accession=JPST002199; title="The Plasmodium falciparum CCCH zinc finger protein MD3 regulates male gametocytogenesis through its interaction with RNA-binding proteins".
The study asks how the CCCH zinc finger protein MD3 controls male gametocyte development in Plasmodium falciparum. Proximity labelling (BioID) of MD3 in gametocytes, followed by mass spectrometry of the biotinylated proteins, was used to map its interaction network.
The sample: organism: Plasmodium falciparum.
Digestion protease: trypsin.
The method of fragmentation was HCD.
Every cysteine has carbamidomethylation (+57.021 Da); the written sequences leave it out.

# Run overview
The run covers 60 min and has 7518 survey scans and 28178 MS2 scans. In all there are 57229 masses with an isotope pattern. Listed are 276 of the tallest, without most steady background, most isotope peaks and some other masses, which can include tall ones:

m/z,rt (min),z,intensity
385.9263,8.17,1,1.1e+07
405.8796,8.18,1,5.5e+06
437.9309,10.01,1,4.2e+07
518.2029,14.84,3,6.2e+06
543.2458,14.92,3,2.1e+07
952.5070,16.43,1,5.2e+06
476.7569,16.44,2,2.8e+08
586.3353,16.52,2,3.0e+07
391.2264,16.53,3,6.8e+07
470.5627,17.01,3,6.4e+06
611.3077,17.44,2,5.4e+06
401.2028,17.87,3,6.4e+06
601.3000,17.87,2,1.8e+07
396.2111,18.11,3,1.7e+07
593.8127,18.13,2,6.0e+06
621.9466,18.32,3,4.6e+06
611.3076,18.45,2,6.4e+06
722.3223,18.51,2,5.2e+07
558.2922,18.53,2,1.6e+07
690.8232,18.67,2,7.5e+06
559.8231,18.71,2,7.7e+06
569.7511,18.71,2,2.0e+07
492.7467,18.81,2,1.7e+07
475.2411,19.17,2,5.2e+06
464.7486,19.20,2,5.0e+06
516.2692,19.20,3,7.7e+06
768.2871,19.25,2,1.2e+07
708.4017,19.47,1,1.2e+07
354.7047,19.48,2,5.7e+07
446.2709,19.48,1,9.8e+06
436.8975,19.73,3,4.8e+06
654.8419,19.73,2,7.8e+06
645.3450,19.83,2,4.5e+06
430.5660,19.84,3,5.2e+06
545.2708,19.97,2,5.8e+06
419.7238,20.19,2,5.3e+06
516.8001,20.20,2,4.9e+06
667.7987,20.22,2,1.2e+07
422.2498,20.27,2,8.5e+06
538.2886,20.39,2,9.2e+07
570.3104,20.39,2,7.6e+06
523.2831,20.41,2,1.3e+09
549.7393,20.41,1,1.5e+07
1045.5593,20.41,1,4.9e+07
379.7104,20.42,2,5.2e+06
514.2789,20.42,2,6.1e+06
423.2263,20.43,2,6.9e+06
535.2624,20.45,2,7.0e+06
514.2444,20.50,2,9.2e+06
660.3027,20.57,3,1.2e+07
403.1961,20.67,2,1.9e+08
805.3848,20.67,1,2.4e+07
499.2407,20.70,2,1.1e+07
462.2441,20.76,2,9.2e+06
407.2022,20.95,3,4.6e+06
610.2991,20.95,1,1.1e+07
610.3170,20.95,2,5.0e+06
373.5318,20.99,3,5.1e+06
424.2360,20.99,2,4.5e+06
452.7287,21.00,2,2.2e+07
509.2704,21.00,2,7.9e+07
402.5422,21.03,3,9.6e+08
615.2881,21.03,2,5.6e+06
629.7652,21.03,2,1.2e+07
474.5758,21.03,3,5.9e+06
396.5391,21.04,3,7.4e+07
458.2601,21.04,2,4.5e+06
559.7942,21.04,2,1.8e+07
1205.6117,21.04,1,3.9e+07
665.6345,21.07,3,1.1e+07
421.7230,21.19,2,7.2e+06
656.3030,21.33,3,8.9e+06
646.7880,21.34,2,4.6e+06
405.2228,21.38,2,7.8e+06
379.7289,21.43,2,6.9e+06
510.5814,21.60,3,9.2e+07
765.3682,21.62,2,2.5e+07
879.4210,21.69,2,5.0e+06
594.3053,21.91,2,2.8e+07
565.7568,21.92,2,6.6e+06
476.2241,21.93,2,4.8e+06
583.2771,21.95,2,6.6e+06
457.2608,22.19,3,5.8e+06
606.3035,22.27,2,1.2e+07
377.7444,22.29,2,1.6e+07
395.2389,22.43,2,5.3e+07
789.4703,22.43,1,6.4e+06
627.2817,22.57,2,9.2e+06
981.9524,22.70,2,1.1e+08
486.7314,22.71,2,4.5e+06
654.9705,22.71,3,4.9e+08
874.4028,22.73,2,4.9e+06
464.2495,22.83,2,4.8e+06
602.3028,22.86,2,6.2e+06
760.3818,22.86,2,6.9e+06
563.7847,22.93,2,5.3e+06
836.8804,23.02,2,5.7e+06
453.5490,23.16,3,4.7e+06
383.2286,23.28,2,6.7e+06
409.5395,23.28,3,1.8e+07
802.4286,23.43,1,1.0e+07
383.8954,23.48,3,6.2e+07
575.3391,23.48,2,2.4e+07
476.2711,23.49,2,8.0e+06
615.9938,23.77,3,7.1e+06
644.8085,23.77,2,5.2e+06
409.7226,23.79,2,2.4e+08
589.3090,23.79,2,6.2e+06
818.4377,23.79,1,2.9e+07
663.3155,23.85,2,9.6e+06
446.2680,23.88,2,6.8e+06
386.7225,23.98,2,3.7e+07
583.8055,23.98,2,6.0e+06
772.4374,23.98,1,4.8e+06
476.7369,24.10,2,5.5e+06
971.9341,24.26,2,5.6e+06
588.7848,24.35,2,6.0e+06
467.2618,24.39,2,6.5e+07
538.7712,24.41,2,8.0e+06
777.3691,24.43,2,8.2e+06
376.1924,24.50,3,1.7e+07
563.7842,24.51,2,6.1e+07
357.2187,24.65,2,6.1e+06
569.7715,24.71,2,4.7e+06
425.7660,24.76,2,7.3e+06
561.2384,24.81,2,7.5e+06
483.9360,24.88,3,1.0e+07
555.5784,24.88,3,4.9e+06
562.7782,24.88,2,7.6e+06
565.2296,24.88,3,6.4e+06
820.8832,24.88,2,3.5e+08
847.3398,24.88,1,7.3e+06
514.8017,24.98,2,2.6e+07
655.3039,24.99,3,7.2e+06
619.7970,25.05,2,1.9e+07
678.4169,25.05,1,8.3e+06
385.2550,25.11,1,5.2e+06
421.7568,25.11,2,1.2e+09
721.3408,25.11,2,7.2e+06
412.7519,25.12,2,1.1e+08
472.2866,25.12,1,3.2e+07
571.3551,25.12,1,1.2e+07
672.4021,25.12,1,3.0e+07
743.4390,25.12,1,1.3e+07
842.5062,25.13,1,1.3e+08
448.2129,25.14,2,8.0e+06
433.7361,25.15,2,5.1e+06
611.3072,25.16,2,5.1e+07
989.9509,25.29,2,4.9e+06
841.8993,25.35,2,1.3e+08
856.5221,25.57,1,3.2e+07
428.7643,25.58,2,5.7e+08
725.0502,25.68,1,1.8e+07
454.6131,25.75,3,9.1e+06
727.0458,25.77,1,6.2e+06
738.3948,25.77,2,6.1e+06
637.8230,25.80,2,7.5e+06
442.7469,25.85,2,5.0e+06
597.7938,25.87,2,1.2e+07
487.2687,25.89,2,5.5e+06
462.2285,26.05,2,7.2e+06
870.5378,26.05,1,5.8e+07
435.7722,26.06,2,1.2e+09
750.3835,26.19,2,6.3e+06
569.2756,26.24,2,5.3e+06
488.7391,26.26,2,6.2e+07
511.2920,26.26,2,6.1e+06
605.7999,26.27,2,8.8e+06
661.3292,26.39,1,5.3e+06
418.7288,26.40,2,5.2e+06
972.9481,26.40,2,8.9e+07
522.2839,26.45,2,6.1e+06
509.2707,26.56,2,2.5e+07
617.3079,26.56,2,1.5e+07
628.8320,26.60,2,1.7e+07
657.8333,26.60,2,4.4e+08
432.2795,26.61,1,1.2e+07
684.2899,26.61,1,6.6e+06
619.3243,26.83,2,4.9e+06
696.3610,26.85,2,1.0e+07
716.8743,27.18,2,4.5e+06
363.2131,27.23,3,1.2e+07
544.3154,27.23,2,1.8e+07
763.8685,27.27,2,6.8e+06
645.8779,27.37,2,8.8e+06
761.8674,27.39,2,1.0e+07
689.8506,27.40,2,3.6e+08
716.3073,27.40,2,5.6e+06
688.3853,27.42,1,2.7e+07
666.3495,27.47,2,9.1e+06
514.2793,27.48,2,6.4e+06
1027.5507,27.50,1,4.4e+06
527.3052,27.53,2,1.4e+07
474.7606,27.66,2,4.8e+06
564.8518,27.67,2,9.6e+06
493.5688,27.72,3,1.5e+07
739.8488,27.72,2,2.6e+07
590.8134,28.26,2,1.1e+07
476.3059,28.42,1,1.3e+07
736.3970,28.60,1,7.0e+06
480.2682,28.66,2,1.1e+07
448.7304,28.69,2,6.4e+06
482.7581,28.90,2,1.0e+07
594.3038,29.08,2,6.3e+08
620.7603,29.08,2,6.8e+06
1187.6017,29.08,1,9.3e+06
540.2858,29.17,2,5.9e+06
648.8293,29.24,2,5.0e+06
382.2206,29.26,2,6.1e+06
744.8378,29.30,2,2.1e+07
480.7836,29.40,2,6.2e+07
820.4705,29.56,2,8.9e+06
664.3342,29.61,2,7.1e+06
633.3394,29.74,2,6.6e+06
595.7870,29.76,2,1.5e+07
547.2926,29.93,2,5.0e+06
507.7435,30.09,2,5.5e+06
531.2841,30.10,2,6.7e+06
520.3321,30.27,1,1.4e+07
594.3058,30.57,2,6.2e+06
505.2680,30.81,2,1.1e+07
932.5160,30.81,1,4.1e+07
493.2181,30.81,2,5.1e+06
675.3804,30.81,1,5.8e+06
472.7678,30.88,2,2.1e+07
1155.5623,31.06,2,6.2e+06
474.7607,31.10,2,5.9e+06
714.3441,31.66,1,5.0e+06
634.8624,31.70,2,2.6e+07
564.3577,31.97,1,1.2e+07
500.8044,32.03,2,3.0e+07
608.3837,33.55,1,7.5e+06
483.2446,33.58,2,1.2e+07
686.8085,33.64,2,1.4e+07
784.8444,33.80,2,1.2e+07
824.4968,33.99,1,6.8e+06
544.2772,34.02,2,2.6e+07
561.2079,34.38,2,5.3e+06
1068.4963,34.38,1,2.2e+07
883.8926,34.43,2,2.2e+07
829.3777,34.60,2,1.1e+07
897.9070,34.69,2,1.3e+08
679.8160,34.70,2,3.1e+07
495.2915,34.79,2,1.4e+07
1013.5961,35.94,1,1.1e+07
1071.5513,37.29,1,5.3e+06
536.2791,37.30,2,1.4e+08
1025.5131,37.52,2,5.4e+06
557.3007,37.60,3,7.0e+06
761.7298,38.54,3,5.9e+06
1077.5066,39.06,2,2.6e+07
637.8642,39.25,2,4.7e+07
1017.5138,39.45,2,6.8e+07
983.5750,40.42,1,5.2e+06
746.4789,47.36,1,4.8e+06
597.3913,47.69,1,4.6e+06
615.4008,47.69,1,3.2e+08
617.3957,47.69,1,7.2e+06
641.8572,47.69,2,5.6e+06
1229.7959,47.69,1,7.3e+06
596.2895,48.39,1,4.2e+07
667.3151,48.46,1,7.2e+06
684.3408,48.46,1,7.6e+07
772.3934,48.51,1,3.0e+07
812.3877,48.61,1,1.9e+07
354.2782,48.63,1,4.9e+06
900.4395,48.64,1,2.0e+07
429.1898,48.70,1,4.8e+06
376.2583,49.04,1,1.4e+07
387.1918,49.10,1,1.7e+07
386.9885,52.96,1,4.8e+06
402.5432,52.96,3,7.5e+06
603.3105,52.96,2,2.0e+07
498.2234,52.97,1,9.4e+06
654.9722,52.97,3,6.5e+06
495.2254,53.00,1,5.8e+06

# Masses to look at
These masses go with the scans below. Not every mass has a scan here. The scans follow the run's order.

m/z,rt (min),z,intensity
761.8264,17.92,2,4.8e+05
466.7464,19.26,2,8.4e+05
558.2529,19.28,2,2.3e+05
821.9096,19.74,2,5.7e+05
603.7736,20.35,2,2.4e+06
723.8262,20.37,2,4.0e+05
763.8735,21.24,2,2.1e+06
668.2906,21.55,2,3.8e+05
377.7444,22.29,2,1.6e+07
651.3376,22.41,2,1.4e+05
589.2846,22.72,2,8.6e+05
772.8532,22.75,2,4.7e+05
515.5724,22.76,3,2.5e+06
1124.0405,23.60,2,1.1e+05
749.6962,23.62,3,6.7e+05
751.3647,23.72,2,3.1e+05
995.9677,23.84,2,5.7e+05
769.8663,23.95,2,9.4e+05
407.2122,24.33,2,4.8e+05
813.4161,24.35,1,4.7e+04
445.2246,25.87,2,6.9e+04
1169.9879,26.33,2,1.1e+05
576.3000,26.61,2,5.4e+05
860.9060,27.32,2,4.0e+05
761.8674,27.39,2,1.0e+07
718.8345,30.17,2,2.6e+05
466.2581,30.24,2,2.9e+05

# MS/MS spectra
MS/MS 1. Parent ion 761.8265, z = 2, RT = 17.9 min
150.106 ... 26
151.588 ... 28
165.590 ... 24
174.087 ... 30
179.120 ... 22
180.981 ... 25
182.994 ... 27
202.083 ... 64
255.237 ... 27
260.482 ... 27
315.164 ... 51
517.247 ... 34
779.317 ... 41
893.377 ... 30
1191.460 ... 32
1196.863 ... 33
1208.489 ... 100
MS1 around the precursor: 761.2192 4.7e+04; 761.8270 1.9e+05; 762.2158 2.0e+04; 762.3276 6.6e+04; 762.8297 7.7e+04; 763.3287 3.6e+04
Fragment matches: 517.247 y4, 779.317 y6 +MM, 893.377 y7 +N, 1208.489 y10 +SNN, 202.083 b2 +NS, 315.164 b3 +I, 1191.460 y10-NH3, 174.087 a2
Best candidate: NSISNNNMMNNNR
Confidence: strong

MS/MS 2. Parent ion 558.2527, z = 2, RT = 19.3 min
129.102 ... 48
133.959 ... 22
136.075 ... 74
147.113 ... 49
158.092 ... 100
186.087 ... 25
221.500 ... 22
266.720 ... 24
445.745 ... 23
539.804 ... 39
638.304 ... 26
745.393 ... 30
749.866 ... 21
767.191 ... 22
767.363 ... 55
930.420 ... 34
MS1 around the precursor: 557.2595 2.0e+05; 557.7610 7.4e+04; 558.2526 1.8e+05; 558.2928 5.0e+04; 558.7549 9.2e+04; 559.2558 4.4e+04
Fragment matches: 147.113 y1 +K, 767.363 y6, 930.420 y7 +Y, 186.087 b2 +NA, 129.102 y1-H2O, 158.092 a2, 136.075 immonium Y
Best candidate: NAYENDYVK
Confidence: very strong

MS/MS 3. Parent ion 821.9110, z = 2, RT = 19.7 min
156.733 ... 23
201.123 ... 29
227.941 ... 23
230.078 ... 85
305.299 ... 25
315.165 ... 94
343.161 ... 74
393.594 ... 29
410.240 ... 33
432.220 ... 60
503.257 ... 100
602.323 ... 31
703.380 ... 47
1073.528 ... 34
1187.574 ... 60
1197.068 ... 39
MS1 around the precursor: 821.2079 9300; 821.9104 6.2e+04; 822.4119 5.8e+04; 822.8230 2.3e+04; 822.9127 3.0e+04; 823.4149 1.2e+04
Fragment matches: 432.220 y4, 503.257 y5 +A, 602.323 y6 +V, 703.380 y7 +T, 1073.528 y10 +NQQ, 1187.574 y11 +N, 230.078 b3 +GGD, 343.161 b4 +I, 315.165 a4, 201.123 internal TV
Best candidate: GGDIINNQQTVAGNNK
Confidence: very strong

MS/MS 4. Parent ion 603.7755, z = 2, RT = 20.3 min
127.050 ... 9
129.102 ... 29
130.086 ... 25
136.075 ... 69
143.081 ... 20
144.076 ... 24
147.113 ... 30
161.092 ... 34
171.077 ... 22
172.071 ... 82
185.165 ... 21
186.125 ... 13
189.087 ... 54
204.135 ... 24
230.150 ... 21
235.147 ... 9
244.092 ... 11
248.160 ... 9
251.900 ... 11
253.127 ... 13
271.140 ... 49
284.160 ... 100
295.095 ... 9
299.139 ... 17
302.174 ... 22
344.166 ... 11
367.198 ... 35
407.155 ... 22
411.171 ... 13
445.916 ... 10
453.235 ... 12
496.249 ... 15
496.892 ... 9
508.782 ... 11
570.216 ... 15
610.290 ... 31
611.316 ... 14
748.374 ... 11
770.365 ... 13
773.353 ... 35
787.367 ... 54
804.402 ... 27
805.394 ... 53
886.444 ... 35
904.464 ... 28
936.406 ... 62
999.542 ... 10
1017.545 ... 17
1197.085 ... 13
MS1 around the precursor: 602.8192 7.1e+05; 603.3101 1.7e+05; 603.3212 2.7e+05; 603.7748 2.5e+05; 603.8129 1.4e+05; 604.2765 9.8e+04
Fragment matches: 147.113 y1 +K, 204.135 y2 +G, 367.198 y3 +Y, 496.249 y4 +E, 610.290 y5 +N, 773.353 y6 +Y, 936.406 y7 +Y, 172.071 b2 +NG, 271.140 b3 +V, 129.102 y1-H2O, 130.086 y1-NH3, 186.125 y2-H2O, 253.127 b3-H2O, 144.076 a2, 407.155 internal YNE, 570.216 internal YYNE, 136.075 immonium Y
Best candidate: NGVYYNEYGK
Confidence: very strong

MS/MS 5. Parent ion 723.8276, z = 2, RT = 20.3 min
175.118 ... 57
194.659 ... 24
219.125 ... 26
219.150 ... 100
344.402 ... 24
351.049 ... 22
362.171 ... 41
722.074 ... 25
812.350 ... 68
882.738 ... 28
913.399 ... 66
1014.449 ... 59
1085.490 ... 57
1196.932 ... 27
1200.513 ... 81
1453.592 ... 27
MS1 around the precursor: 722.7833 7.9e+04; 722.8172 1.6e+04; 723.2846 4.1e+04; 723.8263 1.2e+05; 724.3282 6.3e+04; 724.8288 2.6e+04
Fragment matches: 175.118 y1 +R, 812.350 y7, 913.399 y8 +T, 1014.449 y9 +T, 1085.490 y10 +A, 1200.513 y11 +D, 362.171 b3 +FVD, 219.150 a2
Best candidate: FVDATTGNTYSDR
Confidence: very strong

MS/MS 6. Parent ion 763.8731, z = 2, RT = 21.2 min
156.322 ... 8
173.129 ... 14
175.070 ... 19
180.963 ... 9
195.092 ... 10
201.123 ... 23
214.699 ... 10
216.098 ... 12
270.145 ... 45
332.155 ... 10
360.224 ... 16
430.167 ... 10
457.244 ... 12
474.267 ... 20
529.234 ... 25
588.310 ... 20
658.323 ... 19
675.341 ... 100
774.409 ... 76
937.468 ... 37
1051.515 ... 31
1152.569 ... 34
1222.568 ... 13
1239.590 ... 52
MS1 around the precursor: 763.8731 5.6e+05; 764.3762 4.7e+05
Fragment matches: 360.224 y3 +NVK, 474.267 y4 +N, 588.310 y5 +N, 675.341 y6 +S, 774.409 y7 +V, 937.468 y8 +Y, 1051.515 y9 +N, 1152.569 y10 +T, 1239.590 y11 +S, 175.070 b2 +SS, 457.244 y4-NH3, 1222.568 y11-NH3, 270.145 b3-H2O, 173.129 internal SI-CO, 201.123 internal SI, 216.098 internal TN, 430.167 internal SNNN
Best candidate: SSISTNYVSNNNVK
Confidence: very strong

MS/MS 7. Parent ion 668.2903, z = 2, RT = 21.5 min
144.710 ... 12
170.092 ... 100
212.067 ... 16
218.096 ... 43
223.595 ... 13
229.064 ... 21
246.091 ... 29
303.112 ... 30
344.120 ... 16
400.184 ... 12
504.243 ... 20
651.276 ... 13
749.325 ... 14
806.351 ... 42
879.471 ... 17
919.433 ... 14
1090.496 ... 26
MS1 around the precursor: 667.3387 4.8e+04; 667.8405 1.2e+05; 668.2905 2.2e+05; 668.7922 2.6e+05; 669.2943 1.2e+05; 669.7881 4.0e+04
Fragment matches: 504.243 y4, 749.325 y6 +NM, 806.351 y7 +G, 919.433 y8 +L, 1090.496 y10 +GN, 246.091 b2 +NM, 303.112 b3 +G, 229.064 b2-NH3, 218.096 a2
Best candidate: NMGNLGNMN[+0.9840]NQK
Confidence: weak
Alternative assignments: NMGNLGNMNN[+0.9840]QK - very weak; NMGNLGNMNNQ[+0.9840]K - very weak; NMGNLGN[+0.9840]MNNQK - very weak

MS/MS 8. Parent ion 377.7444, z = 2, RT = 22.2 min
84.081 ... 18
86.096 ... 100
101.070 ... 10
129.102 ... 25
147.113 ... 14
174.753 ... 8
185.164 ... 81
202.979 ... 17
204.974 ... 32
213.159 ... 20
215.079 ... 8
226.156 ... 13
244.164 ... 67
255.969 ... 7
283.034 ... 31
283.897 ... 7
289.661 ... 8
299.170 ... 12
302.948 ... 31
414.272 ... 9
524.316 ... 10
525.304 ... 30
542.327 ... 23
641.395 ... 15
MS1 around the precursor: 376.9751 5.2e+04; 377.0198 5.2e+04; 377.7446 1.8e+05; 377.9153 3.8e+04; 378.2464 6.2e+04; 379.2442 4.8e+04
Fragment matches: -
Best candidate: unassigned

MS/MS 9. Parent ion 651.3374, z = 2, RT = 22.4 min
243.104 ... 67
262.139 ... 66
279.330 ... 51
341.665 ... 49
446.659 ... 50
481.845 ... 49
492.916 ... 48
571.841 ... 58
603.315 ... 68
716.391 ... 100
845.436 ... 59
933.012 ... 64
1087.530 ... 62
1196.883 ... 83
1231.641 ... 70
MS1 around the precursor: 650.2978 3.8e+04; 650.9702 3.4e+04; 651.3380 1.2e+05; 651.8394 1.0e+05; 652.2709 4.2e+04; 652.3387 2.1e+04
Fragment matches: 262.139 y2 +DK, 603.315 y5 +NNI, 716.391 y6 +L, 845.436 y7 +E, 1087.530 y9 +NQ
Best candidate: LTNQELNNIDK
Confidence: very strong

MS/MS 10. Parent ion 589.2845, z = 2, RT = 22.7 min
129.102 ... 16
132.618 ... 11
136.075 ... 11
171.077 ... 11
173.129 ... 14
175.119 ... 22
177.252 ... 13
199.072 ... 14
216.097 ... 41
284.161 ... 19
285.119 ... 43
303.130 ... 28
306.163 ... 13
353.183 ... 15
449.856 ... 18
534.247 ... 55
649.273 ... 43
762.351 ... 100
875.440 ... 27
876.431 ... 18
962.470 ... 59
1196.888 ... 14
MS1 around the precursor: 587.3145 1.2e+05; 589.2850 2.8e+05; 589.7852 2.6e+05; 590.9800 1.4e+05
Fragment matches: 175.119 y1 +R, 306.163 y2 +M, 534.247 y4 +NN, 649.273 y5 +D, 762.351 y6 +I, 875.440 y7 +I, 962.470 y8 +S, 216.097 b2 +TN, 303.130 b3 +S, 199.072 b2-NH3, 285.119 b3-H2O
Best candidate: TNSIIDNNMR
Confidence: very strong

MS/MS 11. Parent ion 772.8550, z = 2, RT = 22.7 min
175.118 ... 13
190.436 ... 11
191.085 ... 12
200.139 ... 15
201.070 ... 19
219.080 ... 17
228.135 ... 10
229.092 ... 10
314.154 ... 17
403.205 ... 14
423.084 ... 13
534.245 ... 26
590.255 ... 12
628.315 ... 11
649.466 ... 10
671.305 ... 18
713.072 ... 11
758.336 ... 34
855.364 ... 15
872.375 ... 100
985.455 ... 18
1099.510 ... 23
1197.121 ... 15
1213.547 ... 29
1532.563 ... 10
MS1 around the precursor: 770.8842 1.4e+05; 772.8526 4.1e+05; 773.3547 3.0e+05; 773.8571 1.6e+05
Fragment matches: 175.118 y1 +R, 403.205 y3 +NN, 534.245 y4 +M, 671.305 y5 +H, 758.336 y6 +S, 872.375 y7 +N, 985.455 y8 +I, 1099.510 y9 +N, 1213.547 y10 +N, 219.080 b2 +MS, 201.070 b2-H2O, 314.154 b3-H2O, 191.085 a2, 200.139 internal LN-CO, 228.135 internal LN, 229.092 internal NN
Best candidate: MSLNNINSHMNNR
Confidence: very strong

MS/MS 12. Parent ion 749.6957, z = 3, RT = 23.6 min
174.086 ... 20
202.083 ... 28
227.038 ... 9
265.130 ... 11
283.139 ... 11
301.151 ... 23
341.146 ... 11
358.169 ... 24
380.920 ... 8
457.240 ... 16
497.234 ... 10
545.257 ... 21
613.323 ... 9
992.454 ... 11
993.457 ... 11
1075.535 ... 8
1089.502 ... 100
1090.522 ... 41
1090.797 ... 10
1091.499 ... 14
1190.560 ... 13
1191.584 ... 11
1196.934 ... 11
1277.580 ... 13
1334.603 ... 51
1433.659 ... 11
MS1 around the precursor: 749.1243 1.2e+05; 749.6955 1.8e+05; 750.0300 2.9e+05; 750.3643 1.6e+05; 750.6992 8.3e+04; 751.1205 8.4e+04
Fragment matches: 992.454 y9, 1089.502 y10 +P, 545.257 y10++, 1190.560 y11 +T, 1277.580 y12 +S, 1334.603 y13 +G, 1433.659 y14 +V, 202.083 b2 +NS, 301.151 b3 +V, 358.169 b4 +G, 457.240 b5 +V, 265.130 y4-NH3++, 283.139 b3-H2O, 341.146 b4-NH3, 174.086 a2, 993.457 y9 iso1
Best candidate: NSVGVTANAVGSTPGSSNTFSHR
Confidence: strong

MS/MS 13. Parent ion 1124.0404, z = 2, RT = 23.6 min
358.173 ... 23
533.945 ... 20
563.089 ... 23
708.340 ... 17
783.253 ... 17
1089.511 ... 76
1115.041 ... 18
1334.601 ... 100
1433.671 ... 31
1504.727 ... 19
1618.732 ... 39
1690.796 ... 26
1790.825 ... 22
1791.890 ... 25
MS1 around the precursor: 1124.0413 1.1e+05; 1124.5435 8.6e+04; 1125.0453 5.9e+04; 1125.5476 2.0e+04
Same neutral mass as scan 12, at another charge and at about the same time. Recurring here: that scan's b4, y10, y13 and y14.
Fragment matches: 1089.511 y10, 1334.601 y13 +GST, 1433.671 y14 +V, 1504.727 y15 +A, 1618.732 y16 +N, 1790.825 y18 +TA, 358.173 b4, 708.340 y14-H2O++, 1115.041 p-H2O++
Best candidate: NSVGVTANAVGSTPGSSNTFSHR
Confidence: strong

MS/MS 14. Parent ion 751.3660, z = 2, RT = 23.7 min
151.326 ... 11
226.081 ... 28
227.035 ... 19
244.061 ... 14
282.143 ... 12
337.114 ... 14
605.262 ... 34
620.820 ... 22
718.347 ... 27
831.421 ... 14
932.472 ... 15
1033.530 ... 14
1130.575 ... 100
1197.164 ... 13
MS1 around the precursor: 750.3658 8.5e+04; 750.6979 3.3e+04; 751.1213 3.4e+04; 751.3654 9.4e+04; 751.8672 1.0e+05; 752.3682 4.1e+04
Fragment matches: 605.262 y5, 718.347 y6 +L, 831.421 y7 +L, 932.472 y8 +T, 1033.530 y9 +T, 1130.575 y10 +P, 620.820 y11-H2O++, 226.081 b2-H2O
Best candidate: ENQPTTLLSNNDR
Confidence: very strong

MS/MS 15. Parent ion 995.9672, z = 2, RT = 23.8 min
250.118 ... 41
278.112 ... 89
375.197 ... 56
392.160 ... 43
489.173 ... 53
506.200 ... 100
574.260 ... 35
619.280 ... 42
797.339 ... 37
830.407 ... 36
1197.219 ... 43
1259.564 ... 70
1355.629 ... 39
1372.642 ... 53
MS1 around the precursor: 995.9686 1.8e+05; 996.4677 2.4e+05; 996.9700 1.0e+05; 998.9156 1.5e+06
Fragment matches: 375.197 y3 +NNK, 830.407 y7, 1259.564 y11, 1372.642 y12 +L, 278.112 b2 +NY, 506.200 b4 +NN, 619.280 b5 +I, 1355.629 y12-NH3, 489.173 b4-NH3, 250.118 a2
Best candidate: NYNNILSNNNNNNINNK
Confidence: strong

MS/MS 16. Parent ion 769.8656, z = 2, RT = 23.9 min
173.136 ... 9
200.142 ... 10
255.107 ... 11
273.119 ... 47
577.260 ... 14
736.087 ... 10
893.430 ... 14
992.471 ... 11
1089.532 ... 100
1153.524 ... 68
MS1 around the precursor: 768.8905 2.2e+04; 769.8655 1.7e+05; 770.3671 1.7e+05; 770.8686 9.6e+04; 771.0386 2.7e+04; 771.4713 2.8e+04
Fragment matches: 893.430 y7, 1153.524 y9 +PY, 577.260 y9++, 273.119 b3 +ASN, 1089.532 y9-CH4SO, 255.107 b3-H2O
Best candidate: ASNLPYNNETM[+15.9949]IR
Confidence: strong

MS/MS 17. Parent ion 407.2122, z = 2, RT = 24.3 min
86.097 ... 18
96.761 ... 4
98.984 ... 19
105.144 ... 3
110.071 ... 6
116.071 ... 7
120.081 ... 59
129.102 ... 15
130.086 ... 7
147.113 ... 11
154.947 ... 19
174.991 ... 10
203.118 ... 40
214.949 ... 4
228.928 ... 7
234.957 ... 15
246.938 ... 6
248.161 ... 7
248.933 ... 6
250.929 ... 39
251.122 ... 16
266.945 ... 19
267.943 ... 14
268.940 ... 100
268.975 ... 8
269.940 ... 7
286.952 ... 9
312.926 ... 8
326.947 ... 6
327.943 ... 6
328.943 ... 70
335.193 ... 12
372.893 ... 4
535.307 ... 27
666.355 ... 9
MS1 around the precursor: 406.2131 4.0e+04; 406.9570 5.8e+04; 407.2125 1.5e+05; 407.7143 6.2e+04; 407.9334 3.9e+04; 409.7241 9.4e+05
Fragment matches: 147.113 y1 +K, 248.161 y2 +T, 335.193 y3 +S, 535.307 y5 +SI, 666.355 y6 +M, 129.102 y1-H2O, 130.086 y1-NH3, 251.122 a2, 86.097 immonium L/I, 120.081 immonium F
Best candidate: FMSISTK
Confidence: very strong

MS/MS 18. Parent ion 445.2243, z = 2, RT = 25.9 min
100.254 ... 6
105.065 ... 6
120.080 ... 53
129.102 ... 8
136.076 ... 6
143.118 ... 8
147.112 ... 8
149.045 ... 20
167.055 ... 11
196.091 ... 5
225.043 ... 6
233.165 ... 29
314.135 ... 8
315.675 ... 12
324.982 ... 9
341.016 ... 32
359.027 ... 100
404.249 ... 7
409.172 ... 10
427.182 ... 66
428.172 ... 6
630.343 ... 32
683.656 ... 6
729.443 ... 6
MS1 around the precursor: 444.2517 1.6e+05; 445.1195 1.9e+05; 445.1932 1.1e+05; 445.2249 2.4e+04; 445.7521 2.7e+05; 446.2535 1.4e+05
Fragment matches: -
Best candidate: none found

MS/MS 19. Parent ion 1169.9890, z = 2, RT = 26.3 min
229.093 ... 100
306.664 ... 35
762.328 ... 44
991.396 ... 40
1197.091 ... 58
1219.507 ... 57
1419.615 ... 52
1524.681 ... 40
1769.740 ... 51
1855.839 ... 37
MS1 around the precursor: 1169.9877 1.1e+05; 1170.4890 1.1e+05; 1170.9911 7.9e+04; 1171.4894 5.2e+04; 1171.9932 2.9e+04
Fragment matches: 762.328 y6, 991.396 y8 +ND, 1219.507 y10 +NN, 1419.615 y12 +SL, 229.093 b2 +NN
Best candidate: NNLNDSFDSLNNNDNNNMNR
Confidence: strong

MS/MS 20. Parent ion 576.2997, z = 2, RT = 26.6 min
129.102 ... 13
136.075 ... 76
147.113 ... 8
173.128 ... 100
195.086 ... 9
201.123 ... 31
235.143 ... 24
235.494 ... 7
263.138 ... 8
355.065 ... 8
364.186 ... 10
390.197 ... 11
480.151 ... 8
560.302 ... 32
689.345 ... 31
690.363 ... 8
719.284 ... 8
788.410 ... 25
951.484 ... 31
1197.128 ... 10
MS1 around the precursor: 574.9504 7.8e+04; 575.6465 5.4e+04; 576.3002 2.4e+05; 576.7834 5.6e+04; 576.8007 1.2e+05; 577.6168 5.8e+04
Fragment matches: 147.113 y1 +K, 390.197 y3 +NE, 560.302 y5 +GI, 689.345 y6 +E, 788.410 y7 +V, 951.484 y8 +Y, 201.123 b2 +SL, 364.186 b3 +Y, 129.102 y1-H2O, 173.128 a2, 235.143 internal YV-CO, 263.138 internal YV, 136.075 immonium Y
Best candidate: SLYVEGINEK
Confidence: very strong

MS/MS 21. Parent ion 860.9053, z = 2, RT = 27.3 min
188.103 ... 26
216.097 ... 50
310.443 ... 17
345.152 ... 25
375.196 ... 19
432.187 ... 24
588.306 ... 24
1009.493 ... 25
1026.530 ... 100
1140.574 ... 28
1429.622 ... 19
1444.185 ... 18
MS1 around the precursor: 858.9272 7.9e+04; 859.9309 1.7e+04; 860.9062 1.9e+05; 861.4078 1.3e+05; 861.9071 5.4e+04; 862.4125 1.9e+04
Fragment matches: 375.196 y3 +NNK, 588.306 y5 +NV, 1026.530 y9, 1140.574 y10 +N, 216.097 b2 +NT, 345.152 b3-H2O, 432.187 b4-H2O, 188.103 a2
Best candidate: NTFSMNPNLNNVNNK
Confidence: strong

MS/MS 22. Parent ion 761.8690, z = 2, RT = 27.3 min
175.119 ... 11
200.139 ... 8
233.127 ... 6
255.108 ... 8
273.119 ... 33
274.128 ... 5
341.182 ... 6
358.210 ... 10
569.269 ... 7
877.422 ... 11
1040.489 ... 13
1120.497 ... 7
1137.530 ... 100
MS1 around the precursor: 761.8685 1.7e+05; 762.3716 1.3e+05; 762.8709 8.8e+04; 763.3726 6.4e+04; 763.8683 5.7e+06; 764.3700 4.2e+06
Against scan 16, this peptide measures about 15.99 Da lighter. Shared peaks include scan 16's b3. Moved by the same mass, divided by the ion's charge: that scan's y7 to 877.422, y9 to 1137.530, y9++ to 569.269.
Fragment matches: 175.119 y1 +R, 877.422 y7, 1040.489 y8 +Y, 1137.530 y9 +P, 569.269 y9++, 273.119 b3 +ASN, 1120.497 y9-NH3, 255.108 b3-H2O
Best candidate: ASNLPYNNETMIR
Confidence: strong

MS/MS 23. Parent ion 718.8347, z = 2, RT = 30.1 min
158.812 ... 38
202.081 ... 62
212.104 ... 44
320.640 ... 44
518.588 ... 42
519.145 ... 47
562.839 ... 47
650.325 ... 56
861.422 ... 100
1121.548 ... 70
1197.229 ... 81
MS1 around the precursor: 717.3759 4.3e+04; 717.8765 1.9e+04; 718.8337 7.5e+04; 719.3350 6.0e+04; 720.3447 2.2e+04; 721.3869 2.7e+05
Fragment matches: 650.325 y5, 861.422 y7 +PN, 1121.548 y9 +PY, 202.081 b2 +SN, 212.104 internal NP
Best candidate: SNNPYPNPMQFK
Confidence: strong

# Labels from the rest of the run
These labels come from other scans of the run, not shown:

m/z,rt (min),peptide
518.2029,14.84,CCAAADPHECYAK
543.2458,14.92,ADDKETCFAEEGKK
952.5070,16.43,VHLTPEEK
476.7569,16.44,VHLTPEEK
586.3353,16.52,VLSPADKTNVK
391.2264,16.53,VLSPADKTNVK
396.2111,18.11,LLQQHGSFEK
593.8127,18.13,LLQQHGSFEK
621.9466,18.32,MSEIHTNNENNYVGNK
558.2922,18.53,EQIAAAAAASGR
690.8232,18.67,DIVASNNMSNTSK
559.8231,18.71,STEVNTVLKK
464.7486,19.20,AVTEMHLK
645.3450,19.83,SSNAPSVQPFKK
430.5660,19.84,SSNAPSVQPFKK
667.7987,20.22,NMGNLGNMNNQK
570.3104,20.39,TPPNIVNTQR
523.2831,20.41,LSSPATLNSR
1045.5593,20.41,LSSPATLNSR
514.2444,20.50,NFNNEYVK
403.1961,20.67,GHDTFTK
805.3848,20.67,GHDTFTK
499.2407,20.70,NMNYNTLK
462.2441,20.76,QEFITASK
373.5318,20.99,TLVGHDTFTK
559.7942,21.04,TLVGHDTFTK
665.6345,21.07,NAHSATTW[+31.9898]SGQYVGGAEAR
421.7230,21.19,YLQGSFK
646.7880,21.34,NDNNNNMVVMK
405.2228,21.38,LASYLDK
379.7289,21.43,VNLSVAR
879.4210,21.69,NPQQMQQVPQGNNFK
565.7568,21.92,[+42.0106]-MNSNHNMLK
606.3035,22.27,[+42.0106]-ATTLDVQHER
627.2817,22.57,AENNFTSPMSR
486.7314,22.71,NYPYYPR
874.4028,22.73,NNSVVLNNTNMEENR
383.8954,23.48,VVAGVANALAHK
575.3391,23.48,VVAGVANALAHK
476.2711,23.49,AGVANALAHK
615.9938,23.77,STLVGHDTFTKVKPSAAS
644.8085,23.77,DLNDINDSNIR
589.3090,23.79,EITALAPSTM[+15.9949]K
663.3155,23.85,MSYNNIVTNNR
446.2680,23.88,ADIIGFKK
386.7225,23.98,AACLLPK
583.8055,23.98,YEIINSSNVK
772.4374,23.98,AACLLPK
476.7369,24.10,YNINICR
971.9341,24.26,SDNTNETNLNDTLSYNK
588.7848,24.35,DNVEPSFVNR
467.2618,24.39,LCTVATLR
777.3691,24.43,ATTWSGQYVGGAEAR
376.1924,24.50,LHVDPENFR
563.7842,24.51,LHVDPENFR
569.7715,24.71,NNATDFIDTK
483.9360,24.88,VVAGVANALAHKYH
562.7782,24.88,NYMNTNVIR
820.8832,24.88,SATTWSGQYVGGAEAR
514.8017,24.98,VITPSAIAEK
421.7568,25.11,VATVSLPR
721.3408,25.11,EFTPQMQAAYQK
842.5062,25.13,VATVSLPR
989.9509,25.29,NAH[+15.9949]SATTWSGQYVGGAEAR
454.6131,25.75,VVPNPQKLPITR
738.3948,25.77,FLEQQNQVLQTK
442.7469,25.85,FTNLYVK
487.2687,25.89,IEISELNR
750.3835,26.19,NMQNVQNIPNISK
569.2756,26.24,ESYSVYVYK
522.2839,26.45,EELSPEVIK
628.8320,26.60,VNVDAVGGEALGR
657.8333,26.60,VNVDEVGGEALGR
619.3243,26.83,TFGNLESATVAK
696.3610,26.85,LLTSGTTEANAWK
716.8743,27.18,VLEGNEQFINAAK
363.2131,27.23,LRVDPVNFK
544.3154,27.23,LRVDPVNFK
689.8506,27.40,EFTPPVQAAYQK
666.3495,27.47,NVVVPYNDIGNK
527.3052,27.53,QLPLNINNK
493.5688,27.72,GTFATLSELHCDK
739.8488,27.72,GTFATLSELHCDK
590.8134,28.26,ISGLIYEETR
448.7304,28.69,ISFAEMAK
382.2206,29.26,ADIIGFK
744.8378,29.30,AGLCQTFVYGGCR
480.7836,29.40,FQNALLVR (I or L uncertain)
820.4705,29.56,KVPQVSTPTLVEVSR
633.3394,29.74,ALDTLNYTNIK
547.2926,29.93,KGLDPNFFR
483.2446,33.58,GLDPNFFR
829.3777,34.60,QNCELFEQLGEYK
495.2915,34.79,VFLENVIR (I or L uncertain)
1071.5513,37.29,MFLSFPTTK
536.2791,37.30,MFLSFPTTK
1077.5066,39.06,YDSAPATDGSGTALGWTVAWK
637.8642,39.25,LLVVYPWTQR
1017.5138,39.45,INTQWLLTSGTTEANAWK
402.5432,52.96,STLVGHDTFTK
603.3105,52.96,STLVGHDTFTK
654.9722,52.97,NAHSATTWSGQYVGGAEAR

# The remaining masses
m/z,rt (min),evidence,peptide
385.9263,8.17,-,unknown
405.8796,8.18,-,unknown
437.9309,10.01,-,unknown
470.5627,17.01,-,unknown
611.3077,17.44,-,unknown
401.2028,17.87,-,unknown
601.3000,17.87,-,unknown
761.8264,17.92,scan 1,NSISNNNMMNNNR
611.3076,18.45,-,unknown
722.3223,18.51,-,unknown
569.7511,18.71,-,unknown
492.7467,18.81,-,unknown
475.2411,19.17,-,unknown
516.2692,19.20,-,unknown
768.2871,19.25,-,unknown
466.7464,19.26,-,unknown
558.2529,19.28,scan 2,NAYENDYVK
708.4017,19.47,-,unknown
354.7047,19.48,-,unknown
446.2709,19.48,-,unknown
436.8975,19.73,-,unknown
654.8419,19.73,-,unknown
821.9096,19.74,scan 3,GGDIINNQQTVAGNNK
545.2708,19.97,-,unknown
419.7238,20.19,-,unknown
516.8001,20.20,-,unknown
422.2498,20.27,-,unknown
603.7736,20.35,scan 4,NGVYYNEYGK
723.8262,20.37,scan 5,FVDATTGNTYSDR
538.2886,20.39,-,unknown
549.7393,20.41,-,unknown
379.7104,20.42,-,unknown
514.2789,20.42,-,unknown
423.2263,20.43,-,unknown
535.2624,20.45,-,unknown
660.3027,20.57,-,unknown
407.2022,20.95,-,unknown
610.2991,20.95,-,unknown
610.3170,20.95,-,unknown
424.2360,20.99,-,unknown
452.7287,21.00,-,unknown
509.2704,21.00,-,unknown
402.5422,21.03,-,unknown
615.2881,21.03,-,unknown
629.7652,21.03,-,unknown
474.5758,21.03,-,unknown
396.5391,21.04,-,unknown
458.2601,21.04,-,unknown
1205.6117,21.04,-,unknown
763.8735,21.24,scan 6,SSISTNYVSNNNVK
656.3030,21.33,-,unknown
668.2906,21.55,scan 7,NMGNLGNMN[+0.9840]NQK (site uncertain)
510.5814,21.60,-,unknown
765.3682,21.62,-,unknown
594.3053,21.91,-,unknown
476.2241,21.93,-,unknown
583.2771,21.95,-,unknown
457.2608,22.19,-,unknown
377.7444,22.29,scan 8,unknown
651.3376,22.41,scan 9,LTNQELNNIDK
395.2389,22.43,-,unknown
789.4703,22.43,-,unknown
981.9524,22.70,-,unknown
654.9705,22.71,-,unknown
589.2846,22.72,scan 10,TNSIIDNNMR
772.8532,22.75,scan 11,MSLNNINSHMNNR
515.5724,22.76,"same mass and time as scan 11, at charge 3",MSLNNINSHMNNR
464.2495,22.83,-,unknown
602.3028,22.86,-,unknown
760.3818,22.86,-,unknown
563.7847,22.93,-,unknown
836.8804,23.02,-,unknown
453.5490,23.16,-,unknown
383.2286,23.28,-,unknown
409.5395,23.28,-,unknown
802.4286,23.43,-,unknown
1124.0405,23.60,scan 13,NSVGVTANAVGSTPGSSNTFSHR
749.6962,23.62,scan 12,NSVGVTANAVGSTPGSSNTFSHR
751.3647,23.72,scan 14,ENQPTTLLSNNDR
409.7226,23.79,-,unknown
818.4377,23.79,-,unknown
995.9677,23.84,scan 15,NYNNILSNNNNNNINNK
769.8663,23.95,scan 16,ASNLPYNNETM[+15.9949]IR
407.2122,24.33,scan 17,FMSISTK
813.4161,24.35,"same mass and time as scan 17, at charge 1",FMSISTK
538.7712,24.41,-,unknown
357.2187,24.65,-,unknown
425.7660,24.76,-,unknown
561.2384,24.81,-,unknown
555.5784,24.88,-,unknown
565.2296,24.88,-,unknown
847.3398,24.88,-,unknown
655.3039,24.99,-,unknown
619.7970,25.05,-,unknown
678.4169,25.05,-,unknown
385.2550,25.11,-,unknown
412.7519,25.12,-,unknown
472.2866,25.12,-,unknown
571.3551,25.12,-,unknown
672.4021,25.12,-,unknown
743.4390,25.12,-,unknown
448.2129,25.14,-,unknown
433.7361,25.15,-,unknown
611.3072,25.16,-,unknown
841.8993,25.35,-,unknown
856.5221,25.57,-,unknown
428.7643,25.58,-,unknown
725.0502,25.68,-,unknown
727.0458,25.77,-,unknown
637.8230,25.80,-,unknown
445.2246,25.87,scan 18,unknown
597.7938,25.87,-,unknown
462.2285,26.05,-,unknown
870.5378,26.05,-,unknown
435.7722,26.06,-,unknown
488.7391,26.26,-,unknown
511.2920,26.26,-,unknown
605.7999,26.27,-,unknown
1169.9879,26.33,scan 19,NNLNDSFDSLNNNDNNNMNR
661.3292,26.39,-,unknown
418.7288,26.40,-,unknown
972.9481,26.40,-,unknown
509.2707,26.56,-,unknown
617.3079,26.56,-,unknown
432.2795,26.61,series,"probably an ethoxylated polymer, in a series 44.026 Da apart in neutral mass"
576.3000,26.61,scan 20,SLYVEGINEK
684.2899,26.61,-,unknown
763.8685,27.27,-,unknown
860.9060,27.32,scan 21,NTFSMNPNLNNVNNK
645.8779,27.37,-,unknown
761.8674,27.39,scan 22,ASNLPYNNETMIR
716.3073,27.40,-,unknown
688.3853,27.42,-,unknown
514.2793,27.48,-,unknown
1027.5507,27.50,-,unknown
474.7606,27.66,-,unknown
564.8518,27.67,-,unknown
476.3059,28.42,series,"probably an ethoxylated polymer, in a series 44.026 Da apart in neutral mass"
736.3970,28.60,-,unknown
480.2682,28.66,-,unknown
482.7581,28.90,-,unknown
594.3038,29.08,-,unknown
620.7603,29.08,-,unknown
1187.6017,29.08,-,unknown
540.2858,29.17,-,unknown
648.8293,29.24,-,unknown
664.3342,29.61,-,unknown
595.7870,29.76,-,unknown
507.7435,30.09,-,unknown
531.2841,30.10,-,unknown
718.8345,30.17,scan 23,SNNPYPNPMQFK
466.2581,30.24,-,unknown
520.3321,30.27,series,"probably an ethoxylated polymer, in a series 44.026 Da apart in neutral mass"
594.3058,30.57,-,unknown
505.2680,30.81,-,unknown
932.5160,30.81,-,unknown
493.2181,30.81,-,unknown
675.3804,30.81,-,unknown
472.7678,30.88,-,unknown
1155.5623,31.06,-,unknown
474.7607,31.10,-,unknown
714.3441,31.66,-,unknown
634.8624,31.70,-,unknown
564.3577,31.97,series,"probably an ethoxylated polymer, in a series 44.026 Da apart in neutral mass"
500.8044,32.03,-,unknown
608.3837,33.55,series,"probably an ethoxylated polymer, in a series 44.026 Da apart in neutral mass"
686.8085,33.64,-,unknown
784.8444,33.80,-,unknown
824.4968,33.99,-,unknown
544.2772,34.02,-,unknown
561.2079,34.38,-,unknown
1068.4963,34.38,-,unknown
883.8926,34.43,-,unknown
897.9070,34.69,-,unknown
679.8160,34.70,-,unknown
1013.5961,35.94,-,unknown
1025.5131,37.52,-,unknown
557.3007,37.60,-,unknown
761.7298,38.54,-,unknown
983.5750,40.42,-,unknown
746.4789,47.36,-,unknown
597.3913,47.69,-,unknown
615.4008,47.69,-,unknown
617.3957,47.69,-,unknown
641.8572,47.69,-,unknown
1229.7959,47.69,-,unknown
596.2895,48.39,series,"probably an ethoxylated polymer, in a series 44.026 Da apart in neutral mass"
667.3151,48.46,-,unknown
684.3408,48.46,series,"probably an ethoxylated polymer, in a series 44.026 Da apart in neutral mass"
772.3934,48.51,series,"probably an ethoxylated polymer, in a series 44.026 Da apart in neutral mass"
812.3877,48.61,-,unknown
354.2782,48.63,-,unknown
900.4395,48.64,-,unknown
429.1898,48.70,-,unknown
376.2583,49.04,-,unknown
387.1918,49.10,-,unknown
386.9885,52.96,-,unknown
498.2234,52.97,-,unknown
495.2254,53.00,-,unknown